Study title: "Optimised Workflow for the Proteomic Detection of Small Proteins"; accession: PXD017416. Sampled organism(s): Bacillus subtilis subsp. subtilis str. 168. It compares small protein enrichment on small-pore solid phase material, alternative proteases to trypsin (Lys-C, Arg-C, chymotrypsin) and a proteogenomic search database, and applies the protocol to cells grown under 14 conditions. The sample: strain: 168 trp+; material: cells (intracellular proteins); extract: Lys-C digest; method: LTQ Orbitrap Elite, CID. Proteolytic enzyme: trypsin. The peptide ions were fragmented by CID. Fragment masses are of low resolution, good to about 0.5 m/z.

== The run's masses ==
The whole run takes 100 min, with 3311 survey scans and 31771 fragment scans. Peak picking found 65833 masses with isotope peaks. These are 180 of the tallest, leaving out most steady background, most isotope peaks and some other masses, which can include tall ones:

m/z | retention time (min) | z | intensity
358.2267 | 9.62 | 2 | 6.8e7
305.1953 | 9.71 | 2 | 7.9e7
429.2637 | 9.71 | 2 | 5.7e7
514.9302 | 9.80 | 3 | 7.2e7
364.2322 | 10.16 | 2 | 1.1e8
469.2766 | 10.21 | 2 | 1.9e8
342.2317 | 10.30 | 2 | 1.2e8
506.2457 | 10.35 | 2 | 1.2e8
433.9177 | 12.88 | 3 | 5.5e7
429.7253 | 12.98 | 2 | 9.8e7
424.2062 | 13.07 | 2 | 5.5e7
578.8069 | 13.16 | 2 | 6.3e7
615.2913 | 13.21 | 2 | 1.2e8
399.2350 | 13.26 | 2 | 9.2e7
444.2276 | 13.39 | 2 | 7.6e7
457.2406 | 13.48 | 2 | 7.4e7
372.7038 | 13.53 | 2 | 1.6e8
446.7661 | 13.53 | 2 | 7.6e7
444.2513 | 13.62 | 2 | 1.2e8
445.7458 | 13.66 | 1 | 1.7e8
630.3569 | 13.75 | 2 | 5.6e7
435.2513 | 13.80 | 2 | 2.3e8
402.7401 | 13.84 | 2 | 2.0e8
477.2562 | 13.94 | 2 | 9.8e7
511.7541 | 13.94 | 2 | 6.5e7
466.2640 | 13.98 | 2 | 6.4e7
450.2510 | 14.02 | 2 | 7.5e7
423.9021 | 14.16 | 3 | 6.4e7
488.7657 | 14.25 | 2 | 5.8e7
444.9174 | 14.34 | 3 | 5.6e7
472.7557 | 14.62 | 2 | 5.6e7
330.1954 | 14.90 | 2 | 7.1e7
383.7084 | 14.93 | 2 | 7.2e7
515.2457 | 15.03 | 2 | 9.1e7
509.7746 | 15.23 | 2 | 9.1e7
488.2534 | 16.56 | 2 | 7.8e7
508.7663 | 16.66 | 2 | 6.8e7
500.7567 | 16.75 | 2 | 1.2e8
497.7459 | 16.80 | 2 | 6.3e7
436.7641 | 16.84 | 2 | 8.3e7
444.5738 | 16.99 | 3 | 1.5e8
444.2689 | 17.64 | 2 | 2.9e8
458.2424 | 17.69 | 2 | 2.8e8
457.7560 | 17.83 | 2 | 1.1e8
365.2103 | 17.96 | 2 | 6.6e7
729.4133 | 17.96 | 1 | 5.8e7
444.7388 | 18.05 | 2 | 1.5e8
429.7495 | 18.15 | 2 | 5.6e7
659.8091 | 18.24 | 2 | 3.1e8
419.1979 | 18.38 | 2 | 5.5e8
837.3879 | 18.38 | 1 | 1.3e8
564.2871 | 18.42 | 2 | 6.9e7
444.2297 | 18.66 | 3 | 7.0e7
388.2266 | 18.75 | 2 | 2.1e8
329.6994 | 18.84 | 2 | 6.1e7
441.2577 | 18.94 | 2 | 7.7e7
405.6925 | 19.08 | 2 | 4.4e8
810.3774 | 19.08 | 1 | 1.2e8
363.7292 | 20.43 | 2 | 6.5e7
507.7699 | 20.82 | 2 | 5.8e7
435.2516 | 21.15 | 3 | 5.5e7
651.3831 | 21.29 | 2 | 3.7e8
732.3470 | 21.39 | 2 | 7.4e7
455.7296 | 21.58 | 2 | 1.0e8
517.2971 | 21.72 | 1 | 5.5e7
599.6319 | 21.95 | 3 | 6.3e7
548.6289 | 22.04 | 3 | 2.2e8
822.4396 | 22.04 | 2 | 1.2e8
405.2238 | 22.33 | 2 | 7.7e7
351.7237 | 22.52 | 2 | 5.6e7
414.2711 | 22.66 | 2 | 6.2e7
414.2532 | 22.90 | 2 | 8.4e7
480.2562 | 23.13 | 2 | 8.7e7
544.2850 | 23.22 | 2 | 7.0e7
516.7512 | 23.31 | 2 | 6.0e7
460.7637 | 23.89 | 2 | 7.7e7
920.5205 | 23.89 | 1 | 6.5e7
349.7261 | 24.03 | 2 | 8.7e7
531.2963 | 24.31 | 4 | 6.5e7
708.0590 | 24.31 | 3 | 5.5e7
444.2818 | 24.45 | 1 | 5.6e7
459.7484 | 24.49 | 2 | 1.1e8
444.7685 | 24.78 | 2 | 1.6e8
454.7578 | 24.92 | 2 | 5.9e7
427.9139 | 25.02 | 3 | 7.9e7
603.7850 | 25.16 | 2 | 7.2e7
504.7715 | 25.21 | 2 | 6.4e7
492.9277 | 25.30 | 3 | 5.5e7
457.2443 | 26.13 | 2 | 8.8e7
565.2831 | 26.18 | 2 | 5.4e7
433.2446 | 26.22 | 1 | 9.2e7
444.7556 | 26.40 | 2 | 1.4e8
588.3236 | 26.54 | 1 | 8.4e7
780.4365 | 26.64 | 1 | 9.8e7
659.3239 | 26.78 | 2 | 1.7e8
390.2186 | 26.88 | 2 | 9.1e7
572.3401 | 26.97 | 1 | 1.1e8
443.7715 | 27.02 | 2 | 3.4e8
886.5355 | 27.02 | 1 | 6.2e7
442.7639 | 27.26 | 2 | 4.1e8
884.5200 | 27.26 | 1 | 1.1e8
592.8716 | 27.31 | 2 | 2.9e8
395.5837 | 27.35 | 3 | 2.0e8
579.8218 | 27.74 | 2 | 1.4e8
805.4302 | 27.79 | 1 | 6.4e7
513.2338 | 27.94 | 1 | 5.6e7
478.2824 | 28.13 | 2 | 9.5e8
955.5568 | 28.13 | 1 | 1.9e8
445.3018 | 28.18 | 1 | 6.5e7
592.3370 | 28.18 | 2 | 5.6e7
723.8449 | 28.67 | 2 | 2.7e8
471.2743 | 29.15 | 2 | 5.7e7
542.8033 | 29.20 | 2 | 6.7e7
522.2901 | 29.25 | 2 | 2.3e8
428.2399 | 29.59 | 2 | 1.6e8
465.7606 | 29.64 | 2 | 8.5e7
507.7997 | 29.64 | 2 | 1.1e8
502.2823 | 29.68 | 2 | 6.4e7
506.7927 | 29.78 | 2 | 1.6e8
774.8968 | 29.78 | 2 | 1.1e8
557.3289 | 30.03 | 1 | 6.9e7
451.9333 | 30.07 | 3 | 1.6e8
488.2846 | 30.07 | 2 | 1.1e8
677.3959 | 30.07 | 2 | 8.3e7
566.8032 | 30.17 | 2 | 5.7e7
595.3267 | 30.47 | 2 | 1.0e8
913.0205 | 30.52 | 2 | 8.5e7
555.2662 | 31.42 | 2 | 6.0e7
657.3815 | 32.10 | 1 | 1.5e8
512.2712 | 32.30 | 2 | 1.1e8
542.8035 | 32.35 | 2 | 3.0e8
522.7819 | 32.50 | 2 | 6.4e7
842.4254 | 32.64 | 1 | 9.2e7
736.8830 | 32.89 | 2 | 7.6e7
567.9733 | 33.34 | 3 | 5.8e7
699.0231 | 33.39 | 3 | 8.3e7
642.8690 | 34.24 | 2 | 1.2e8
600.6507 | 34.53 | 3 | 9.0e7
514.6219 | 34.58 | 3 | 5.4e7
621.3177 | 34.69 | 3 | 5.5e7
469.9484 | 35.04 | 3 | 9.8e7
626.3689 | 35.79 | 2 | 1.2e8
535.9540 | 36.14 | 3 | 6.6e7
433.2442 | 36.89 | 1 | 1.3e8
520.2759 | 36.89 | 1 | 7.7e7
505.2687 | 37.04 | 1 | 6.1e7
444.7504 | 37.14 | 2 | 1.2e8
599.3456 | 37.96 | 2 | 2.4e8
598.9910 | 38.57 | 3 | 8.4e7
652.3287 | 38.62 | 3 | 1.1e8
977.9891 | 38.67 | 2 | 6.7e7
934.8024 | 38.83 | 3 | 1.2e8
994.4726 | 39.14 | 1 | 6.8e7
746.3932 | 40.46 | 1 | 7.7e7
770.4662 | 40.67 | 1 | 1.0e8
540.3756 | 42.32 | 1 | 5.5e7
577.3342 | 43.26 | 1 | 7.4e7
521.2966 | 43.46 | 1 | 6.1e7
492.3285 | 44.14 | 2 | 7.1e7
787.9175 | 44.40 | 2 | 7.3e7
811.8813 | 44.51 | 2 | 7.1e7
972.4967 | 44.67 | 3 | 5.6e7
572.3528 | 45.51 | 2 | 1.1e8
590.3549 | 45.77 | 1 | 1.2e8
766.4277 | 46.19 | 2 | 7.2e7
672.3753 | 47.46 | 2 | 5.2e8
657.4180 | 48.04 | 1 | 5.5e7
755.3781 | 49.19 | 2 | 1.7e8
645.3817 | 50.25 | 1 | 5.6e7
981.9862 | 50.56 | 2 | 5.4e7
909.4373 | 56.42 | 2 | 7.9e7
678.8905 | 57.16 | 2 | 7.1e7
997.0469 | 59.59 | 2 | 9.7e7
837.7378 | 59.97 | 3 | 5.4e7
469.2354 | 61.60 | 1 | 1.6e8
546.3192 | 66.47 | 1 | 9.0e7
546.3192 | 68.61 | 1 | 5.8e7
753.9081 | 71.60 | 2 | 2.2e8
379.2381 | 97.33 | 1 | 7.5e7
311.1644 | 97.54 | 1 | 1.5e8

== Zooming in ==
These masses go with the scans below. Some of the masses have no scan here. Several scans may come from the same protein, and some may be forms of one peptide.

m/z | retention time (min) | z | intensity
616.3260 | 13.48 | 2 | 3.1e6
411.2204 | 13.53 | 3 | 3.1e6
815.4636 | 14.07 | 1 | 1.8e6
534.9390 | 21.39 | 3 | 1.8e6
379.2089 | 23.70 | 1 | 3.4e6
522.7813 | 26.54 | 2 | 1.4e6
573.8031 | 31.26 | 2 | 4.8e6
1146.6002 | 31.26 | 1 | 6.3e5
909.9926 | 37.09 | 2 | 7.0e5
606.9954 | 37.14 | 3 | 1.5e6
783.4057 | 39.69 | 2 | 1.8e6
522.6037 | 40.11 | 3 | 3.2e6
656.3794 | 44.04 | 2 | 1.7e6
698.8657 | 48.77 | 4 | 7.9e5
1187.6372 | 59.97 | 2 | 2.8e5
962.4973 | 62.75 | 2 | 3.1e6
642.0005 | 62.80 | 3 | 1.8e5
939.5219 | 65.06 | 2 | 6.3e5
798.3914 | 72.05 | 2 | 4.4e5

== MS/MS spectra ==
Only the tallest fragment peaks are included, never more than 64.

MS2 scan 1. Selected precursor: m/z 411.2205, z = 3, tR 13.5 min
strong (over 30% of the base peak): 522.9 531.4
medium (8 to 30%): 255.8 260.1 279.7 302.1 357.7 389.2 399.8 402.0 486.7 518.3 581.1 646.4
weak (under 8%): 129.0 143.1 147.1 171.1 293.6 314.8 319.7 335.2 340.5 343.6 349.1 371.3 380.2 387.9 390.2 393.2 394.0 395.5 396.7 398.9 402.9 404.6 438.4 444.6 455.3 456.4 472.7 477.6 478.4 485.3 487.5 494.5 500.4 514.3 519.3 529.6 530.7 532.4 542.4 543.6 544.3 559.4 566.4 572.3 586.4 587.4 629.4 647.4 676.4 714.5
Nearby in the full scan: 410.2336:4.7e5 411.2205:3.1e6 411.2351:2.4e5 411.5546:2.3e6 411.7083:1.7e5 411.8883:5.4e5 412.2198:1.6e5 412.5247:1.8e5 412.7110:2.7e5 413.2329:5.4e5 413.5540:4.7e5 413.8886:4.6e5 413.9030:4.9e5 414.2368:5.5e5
Peak annotations: 531.4 y8++, 518.3 y4, 357.7 b6++, 646.4 y5, 581.1 y9++, 486.7 b8++, 389.2 y3, 260.1 y2, 143.1 a2, 519.3 y4 isotope, 171.1 b2, 586.4 b5, 293.6 b5++, 647.4 y5 isotope, 455.3 b4, 390.2 y3 isotope, 587.4 b5 isotope
Leading candidate: AVRQMQEELK (confidence 99%)

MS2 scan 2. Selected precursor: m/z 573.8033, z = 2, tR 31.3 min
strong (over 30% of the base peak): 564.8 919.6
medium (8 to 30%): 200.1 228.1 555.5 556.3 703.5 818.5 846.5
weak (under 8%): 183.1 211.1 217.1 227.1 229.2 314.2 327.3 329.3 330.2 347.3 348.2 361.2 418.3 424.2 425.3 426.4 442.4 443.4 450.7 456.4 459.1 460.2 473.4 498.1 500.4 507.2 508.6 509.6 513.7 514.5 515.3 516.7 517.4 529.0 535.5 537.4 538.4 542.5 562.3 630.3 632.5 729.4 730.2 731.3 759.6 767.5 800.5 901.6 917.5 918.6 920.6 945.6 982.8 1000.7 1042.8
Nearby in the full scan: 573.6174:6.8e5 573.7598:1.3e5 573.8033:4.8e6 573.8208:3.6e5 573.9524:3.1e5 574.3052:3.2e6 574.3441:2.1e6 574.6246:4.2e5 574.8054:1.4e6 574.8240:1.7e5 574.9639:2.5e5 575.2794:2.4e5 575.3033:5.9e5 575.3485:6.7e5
Peak annotations: 564.8 parent-H2O++, 919.6 y9, 818.5 y8, 228.1 b2, 703.5 y7, 200.1 a2, 329.3 b3, 920.6 y9 isotope, 632.5 y6, 418.3 y4, 500.4 y5-NH3, 729.4 b7, 1000.7 b10, 517.4 y5, 630.3 b6, 730.2 b7 isotope, 515.3 b5, 800.5 y8-H2O, 314.2 y3-NH3, 211.1 b2-NH3
Leading candidate: NLTDADVSALK (confidence 99%)

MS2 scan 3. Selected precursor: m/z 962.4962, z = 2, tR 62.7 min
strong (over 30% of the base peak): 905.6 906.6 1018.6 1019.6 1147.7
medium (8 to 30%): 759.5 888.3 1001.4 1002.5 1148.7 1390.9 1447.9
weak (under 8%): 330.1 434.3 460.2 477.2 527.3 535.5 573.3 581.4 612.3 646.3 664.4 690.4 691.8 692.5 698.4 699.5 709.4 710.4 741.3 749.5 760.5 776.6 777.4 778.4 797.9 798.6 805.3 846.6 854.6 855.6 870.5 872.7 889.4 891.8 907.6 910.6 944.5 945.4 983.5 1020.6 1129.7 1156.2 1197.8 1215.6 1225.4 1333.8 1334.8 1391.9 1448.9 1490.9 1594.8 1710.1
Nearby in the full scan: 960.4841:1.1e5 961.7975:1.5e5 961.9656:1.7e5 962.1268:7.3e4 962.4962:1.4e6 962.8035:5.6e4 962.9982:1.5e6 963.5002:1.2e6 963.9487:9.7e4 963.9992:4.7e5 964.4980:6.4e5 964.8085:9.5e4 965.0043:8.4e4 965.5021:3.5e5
Peak annotations: 905.6 y8, 906.6 y8 isotope, 1018.6 y9, 1147.7 y10, 1001.4 b9-H2O, 888.3 b8-H2O, 1148.7 y10 isotope, 1447.9 y13, 759.5 b7-H2O, 1390.9 y12, 1002.5 b9-H2O isotope, 777.4 b7, 855.6 y15++, 709.4 y6, 1333.8 y11, 1448.9 y13 isotope, 797.9 y14++, 760.5 b7-H2O isotope, 1334.8 y11 isotope, 1391.9 y12 isotope, 1215.6 b11, 581.4 y5, 889.4 b8-H2O isotope, 434.3 y4, 1490.9 b13, 330.1 b3, 846.6 y15-H2O++, 1710.1 y15, 778.4 b7 isotope, 573.3 b6-H2O, 749.5 a7, 1129.7 y10-H2O, 710.4 y6 isotope
Leading candidate: TIDFGGWELPVQFSSIK (confidence 99%)

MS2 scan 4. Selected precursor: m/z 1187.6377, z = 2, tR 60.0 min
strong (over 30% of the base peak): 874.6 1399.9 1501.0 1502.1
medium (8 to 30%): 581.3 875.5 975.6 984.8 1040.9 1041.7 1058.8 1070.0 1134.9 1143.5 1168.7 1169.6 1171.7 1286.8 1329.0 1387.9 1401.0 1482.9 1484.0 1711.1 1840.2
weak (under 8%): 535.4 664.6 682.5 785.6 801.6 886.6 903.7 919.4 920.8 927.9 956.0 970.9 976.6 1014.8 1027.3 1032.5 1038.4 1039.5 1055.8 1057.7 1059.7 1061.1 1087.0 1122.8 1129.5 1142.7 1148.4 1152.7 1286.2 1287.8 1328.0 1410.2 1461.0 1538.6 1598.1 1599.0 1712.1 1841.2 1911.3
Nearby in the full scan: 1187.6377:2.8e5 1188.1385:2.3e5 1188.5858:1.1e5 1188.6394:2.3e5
Peak annotations: 1501.0 b13, 874.6 y9, 1399.9 b12, 1502.1 b13 isotope, 975.6 y10, 1401.0 b12 isotope, 984.8 b18++, 1482.9 b13-H2O, 1070.0 b20++, 1286.8 b11, 1143.5 b21++, 1711.1 b15, 875.5 y9 isotope, 1840.2 b16, 1484.0 b13-H2O isotope, 1171.7 b10, 1712.1 b15 isotope, 1911.3 b17, 1841.2 b16 isotope, 1461.0 y14, 976.6 y10 isotope, 886.6 a8, 535.4 y6, 664.6 y7, 1598.1 b14, 801.6 b7, 1599.0 b14 isotope, 1287.8 b11 isotope
Leading candidate: LPLYGQELTRDITPIEAGIGFA (confidence 99%)

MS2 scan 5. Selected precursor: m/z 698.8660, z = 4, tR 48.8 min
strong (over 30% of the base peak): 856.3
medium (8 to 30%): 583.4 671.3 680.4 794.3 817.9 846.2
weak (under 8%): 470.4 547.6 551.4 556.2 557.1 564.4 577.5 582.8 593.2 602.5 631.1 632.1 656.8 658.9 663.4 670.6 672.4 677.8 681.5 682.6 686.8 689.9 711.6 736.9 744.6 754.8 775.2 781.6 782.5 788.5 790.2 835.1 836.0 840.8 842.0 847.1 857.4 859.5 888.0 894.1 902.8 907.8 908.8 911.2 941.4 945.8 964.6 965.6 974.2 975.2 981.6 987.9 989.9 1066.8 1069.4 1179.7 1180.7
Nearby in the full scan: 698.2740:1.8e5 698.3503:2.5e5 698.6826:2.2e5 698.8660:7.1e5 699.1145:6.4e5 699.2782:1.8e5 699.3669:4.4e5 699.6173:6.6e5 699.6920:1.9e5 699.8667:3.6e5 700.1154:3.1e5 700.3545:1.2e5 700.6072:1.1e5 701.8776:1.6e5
Peak annotations: 856.3 y24+++, 671.3 b13-H2O++, 846.2 y15++, 794.3 b16++ or y22+++, 817.9 y23+++, 680.4 b13++
Leading candidate: IIDAGDAYGLIPC[+57.0215]GLGARDTLRFEAK (confidence 98%)

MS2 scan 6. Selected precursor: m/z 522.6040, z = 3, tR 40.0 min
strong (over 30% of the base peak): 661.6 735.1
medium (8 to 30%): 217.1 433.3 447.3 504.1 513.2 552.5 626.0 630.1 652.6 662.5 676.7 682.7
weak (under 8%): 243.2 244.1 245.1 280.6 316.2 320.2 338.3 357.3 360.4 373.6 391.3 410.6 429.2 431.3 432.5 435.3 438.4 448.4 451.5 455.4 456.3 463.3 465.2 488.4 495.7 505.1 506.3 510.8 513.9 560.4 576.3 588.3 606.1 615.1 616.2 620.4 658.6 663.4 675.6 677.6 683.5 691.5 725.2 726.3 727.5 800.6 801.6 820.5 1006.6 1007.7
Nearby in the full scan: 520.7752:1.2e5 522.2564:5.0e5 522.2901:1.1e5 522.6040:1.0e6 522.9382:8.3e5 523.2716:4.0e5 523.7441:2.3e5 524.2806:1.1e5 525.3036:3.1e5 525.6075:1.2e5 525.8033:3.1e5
Peak annotations: 661.6 y12++, 735.1 y13++, 626.0 y11++, 447.3 y4, 552.5 y10++, 504.1 b9++, 217.1 a2, 652.6 y12-H2O++, 245.1 b2, 438.4 y8++, 316.2 b3, 576.3 b5, 691.5 b6, 463.3 b4, 448.4 y4 isotope, 820.5 b7
Leading candidate: PFAFIDEADISGRK (confidence 99%)

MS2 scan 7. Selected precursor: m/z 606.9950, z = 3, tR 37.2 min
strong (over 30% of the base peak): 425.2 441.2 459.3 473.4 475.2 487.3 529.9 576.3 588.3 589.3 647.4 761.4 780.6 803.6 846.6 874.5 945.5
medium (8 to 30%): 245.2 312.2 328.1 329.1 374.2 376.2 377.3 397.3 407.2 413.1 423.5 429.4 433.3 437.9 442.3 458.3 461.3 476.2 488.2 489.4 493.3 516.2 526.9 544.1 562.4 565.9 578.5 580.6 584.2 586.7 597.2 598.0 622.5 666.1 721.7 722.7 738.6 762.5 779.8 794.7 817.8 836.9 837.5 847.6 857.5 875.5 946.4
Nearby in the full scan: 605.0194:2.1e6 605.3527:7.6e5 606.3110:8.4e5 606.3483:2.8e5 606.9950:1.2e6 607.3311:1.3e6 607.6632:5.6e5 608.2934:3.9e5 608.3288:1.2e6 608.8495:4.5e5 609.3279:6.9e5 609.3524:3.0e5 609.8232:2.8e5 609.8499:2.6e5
Peak annotations: 761.4 y7, 529.9 b9++, 473.4 b8++, 945.5 b8, 588.3 y15+++, 487.3 y9++, 647.4 y6, 874.5 y8, 576.3 y5, 846.6 b7, 437.9 y8++, 622.5 b11++, 762.5 y7 isotope, 489.4 y4, 946.4 b8 isotope, 544.1 y10++, 836.9 b15++, 847.6 b7 isotope, 666.1 b12++, 875.5 y8 isotope, 245.2 y2-NH3 or y4++
Leading candidate: GENRYLLVINASNIDK (confidence 99%)

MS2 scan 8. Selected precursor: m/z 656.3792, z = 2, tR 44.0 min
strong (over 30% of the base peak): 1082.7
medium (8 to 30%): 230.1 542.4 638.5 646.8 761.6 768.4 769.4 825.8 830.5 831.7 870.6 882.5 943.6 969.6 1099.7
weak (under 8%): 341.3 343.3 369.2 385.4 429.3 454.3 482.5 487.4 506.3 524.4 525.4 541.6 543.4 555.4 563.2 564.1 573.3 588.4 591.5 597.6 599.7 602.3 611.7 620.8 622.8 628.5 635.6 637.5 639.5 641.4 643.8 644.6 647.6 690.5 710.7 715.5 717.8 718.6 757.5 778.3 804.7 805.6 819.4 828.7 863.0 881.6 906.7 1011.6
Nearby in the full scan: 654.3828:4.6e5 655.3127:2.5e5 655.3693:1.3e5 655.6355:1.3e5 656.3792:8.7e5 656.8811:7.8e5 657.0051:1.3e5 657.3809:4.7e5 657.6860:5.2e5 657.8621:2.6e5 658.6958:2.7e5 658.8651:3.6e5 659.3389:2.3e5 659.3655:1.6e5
Peak annotations: 1082.7 y10-NH3, 943.6 y8, 1099.7 y10, 969.6 b9, 830.5 y7, 882.5 b8, 602.3 y5, 343.3 y3, 341.3 a4, 715.5 y6, 369.2 b4, 482.5 b5, 454.3 a5
Leading candidate: IVGVLDID[+57.0215]SPVK (confidence 70%)

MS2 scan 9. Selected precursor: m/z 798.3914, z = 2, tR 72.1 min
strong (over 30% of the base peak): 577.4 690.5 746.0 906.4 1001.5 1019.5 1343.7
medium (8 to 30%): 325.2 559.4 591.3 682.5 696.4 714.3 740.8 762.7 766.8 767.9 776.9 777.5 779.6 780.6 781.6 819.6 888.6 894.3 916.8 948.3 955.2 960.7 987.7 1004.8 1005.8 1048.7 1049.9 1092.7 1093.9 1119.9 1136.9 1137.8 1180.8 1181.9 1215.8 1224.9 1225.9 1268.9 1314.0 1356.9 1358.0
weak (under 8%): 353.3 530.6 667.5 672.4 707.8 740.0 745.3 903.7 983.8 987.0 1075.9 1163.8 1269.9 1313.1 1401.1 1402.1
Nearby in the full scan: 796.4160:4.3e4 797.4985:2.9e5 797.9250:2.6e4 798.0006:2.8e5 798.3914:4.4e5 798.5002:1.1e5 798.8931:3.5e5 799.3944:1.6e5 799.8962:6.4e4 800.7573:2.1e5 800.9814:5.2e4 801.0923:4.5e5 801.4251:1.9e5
Relative to scan 3, the neutral mass is about 328.21 Da lighter. The peaks in common include scan 3's b7 and b11. Shifted by that mass: that scan's y8 to 577.4 (y5 here), y9 to 690.5 (y6 here), y10 to 819.6 (y7 here).
Peak annotations: 1019.5 b9, 577.4 y5, 906.4 b8, 1001.5 b9-H2O, 690.5 y6, 1343.7 b12, 1215.8 b11, 777.5 b7, 819.6 y7, 559.4 y5-H2O, 591.3 b6, 672.4 y6-H2O
Leading candidate: TIDFGGWELPVQFS (confidence 99%)

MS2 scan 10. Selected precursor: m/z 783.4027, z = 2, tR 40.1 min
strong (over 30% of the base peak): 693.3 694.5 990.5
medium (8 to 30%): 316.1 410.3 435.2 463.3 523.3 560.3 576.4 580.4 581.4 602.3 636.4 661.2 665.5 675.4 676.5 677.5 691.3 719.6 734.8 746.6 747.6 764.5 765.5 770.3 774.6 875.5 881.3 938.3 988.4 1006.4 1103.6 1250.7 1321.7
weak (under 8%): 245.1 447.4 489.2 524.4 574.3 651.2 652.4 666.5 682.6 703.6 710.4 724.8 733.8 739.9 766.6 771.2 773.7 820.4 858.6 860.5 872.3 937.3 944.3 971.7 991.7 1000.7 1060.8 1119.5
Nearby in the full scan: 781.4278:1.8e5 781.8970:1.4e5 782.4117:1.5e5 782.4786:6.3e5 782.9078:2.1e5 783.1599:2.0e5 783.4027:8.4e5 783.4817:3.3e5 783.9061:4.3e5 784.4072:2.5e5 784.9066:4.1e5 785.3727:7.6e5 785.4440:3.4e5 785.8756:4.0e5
Same neutral mass as scan 6, in a different charge state and at about the same time. Shared peaks include that scan's b2, b3, b4, b5, b6, b7 and y4.
Peak annotations: 990.5 y9, 875.5 y8, 560.3 y5, 1103.6 y10, 746.6 y7, 691.3 b6, 675.4 y6, 747.6 y7 isotope, 1006.4 b9, 1250.7 y11, 463.3 b4, 1321.7 y12, 316.1 b3, 435.2 a4, 576.4 b5, 774.6 parent-H2O++, 988.4 b9-H2O, 447.4 y4, 1119.5 b10, 652.4 y12-H2O++, 820.4 b7, 245.1 b2, 710.4 b13++, 858.6 y8-NH3
Leading candidate: PFAFIDEADISGRK (confidence 99%)

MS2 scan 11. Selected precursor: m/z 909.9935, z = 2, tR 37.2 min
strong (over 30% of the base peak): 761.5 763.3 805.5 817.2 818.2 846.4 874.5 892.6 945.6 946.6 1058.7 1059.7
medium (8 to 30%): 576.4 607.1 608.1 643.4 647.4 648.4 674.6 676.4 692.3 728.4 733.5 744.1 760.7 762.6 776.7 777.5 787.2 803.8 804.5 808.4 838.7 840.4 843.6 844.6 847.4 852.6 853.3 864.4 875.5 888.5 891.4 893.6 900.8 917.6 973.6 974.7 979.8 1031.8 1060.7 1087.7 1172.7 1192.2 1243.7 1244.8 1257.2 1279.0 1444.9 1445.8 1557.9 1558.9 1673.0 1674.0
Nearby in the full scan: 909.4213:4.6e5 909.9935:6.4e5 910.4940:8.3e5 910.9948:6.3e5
The same neutral mass as scan 7, at another charge and at about the same time. Shared peaks include scan 7's b7, b8, y5, y6, y7 and y8.
Peak annotations: 817.2 y14++, 945.6 b8, 874.5 y8, 1058.7 b9, 1059.7 b9 isotope, 846.4 b7, 946.6 b8 isotope, 761.5 y7, 875.5 y8 isotope, 1674.0 b15 isotope, 1243.7 b11, 1673.0 b15, 576.4 y5, 1172.7 b10, 973.6 y9, 1557.9 b14, 1444.9 b13, 1244.8 b11 isotope, 647.4 y6, 847.4 b7 isotope, 917.6 a8, 1445.8 b13 isotope, 733.5 b6, 762.6 y7 isotope, 974.7 y9 isotope, 1558.9 b14 isotope
Leading candidate: GENRYLLVINASNIDK (confidence 99%)

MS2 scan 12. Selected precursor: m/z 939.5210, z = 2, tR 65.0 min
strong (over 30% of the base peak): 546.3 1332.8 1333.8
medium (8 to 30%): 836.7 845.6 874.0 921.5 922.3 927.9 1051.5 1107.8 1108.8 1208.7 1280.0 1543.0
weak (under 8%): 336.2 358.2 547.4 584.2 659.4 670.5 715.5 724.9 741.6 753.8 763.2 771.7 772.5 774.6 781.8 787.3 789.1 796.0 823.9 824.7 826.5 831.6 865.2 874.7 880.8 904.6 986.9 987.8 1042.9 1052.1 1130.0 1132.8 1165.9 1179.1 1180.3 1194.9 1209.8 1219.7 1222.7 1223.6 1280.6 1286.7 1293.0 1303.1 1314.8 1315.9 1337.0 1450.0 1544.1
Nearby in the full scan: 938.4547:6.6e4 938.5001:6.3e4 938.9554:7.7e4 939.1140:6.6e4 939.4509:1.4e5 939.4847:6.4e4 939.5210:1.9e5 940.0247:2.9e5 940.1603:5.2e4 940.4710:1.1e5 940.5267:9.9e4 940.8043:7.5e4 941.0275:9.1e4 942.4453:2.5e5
Peak annotations: 1332.8 b12, 546.3 y5, 1333.8 b12 isotope, 845.6 b15++, 1107.8 y10, 836.7 b15-H2O++, 1208.7 y11, 1108.8 y10 isotope, 874.0 b16++, 1543.0 b14, 771.7 b7, 547.4 y5 isotope, 1337.0 y12, 1209.8 y11 isotope, 336.2 y3, 772.5 b7 isotope, 1219.7 b11, 1544.1 b14 isotope, 1314.8 b12-H2O, 659.4 y6, 1450.0 y13, 670.5 b6, 1315.9 b12-H2O isotope
Leading candidate: VTEVLQTPDHVLPLFGL (confidence 99%)

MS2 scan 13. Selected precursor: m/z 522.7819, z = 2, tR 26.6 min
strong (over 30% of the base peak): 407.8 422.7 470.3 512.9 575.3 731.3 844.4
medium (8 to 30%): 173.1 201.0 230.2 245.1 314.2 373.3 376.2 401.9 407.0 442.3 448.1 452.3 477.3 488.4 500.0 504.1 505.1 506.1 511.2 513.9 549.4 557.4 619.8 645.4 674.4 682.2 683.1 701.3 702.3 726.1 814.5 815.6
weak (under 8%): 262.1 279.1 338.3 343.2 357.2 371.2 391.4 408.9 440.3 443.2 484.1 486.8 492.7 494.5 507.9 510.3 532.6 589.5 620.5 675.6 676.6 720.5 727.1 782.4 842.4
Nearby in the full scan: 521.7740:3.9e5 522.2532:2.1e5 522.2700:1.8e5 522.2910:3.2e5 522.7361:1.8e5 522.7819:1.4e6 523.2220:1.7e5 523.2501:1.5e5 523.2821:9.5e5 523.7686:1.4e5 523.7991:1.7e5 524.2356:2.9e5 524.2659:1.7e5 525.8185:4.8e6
Peak annotations: 844.4 y8, 422.7 y8++, 731.3 y7, 575.3 y5, 470.3 b5, 201.0 b2, 173.1 a2, 674.4 y6, 488.4 y4, 452.3 b5-H2O, 314.2 b3, 442.3 a5, 373.3 y3, 557.4 b6, 371.2 b4, 343.2 a4
Leading candidate: SIIGVSDPEK (confidence 99%)

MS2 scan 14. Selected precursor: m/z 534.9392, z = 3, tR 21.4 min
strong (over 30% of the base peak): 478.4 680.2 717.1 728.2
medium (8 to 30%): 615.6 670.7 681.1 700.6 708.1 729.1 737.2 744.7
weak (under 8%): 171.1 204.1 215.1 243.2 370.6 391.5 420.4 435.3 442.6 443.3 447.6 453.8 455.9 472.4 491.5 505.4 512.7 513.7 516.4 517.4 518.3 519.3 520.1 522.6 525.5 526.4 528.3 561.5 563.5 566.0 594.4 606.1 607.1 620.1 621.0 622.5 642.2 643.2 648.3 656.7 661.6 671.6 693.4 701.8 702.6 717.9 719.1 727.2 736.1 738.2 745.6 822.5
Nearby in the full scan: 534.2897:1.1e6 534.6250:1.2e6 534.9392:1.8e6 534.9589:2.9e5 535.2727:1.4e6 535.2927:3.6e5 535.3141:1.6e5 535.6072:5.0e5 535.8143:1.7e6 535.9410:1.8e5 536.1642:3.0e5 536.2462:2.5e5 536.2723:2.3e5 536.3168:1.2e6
Peak annotations: 717.1 y12++, 478.4 y12+++, 700.6 b12++, 708.1 y12-H2O++, 594.4 y5, 693.4 y6, 822.5 y7, 204.1 y2, 171.1 b2
Leading candidate: GIPRHGYEVFQN[+0.9840]GK (confidence 80%); or GIPRHGYEVFQ[+0.9840]NGK (confidence 20%)

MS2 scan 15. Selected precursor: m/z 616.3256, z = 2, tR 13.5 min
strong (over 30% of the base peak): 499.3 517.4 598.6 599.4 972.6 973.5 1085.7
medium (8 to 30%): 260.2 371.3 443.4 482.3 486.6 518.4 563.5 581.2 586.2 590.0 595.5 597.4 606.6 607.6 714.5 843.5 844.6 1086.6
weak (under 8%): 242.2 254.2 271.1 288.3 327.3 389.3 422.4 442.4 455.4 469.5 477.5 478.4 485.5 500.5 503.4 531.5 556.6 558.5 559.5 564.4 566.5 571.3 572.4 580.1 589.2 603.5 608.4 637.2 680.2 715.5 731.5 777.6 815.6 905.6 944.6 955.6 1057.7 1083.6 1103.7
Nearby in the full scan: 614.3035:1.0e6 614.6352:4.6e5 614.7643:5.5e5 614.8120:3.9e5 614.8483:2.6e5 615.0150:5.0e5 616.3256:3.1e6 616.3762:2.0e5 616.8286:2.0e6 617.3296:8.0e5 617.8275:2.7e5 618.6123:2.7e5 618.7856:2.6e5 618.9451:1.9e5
Same neutral mass as scan 1, in a different charge state and at about the same time. The peaks in common include that scan's b4, b5, y2, y8++ and y9++.
Peak annotations: 972.6 b8, 1085.7 b9, 973.5 b8 isotope, 843.5 b7, 607.6 parent-H2O++, 1086.6 b9 isotope, 260.2 y2, 714.5 b6, 844.6 b7 isotope, 586.2 b5, 371.3 y3-H2O, 581.2 y9++, 242.2 y2-H2O, 558.5 a5, 715.5 b6 isotope, 777.6 y6, 955.6 b8-NH3, 455.4 b4, 905.6 y7, 327.3 b3, 531.5 y8++
Leading candidate: AVRQMQEELK (confidence 99%)

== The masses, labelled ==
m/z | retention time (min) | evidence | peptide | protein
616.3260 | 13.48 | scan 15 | AVRQMQEELK | yrbF
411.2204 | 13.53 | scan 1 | AVRQMQEELK | yrbF
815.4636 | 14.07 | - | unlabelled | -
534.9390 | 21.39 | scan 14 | GIPRHGYEVFQN[+0.9840]GK (site uncertain) | gcvT
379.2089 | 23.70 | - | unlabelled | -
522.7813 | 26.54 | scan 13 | SIIGVSDPEK | nfrA1
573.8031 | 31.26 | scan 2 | NLTDADVSALK | gcvT
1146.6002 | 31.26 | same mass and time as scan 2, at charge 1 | NLTDADVSALK | gcvT
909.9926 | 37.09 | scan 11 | GENRYLLVINASNIDK | gcvT
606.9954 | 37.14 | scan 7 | GENRYLLVINASNIDK | gcvT
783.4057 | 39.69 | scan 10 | PFAFIDEADISGRK | gcvT
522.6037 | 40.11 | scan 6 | PFAFIDEADISGRK | gcvT
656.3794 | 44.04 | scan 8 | IVGVLDID[+57.0215]SPVK (uncertain) | ytsP, if the peptide is right
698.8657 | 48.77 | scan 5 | IIDAGDAYGLIPC[+57.0215]GLGARDTLRFEAK | gcvT
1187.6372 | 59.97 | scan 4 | LPLYGQELTRDITPIEAGIGFA | gcvT
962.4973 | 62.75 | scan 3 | TIDFGGWELPVQFSSIK | gcvT
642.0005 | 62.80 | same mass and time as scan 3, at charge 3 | TIDFGGWELPVQFSSIK | gcvT
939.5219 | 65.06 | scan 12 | VTEVLQTPDHVLPLFGL | nfrA1
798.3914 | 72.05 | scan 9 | TIDFGGWELPVQFS | gcvT

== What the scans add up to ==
- Scans 2, 3, 4, 5, 6, 7, 9, 10, 11 and 14: 8 peptides of Aminomethyltransferase (gcvT, P54378). These scans cover residues 18-34, 104-119, 157-181, 211-258 and 294-307 of its 362 residues.
- Scans 12 and 13: 2 peptides of FMN reductase (NADPH) (nfrA1, P39605). These scans cover residues 47-56 and 145-161 of its 249 residues.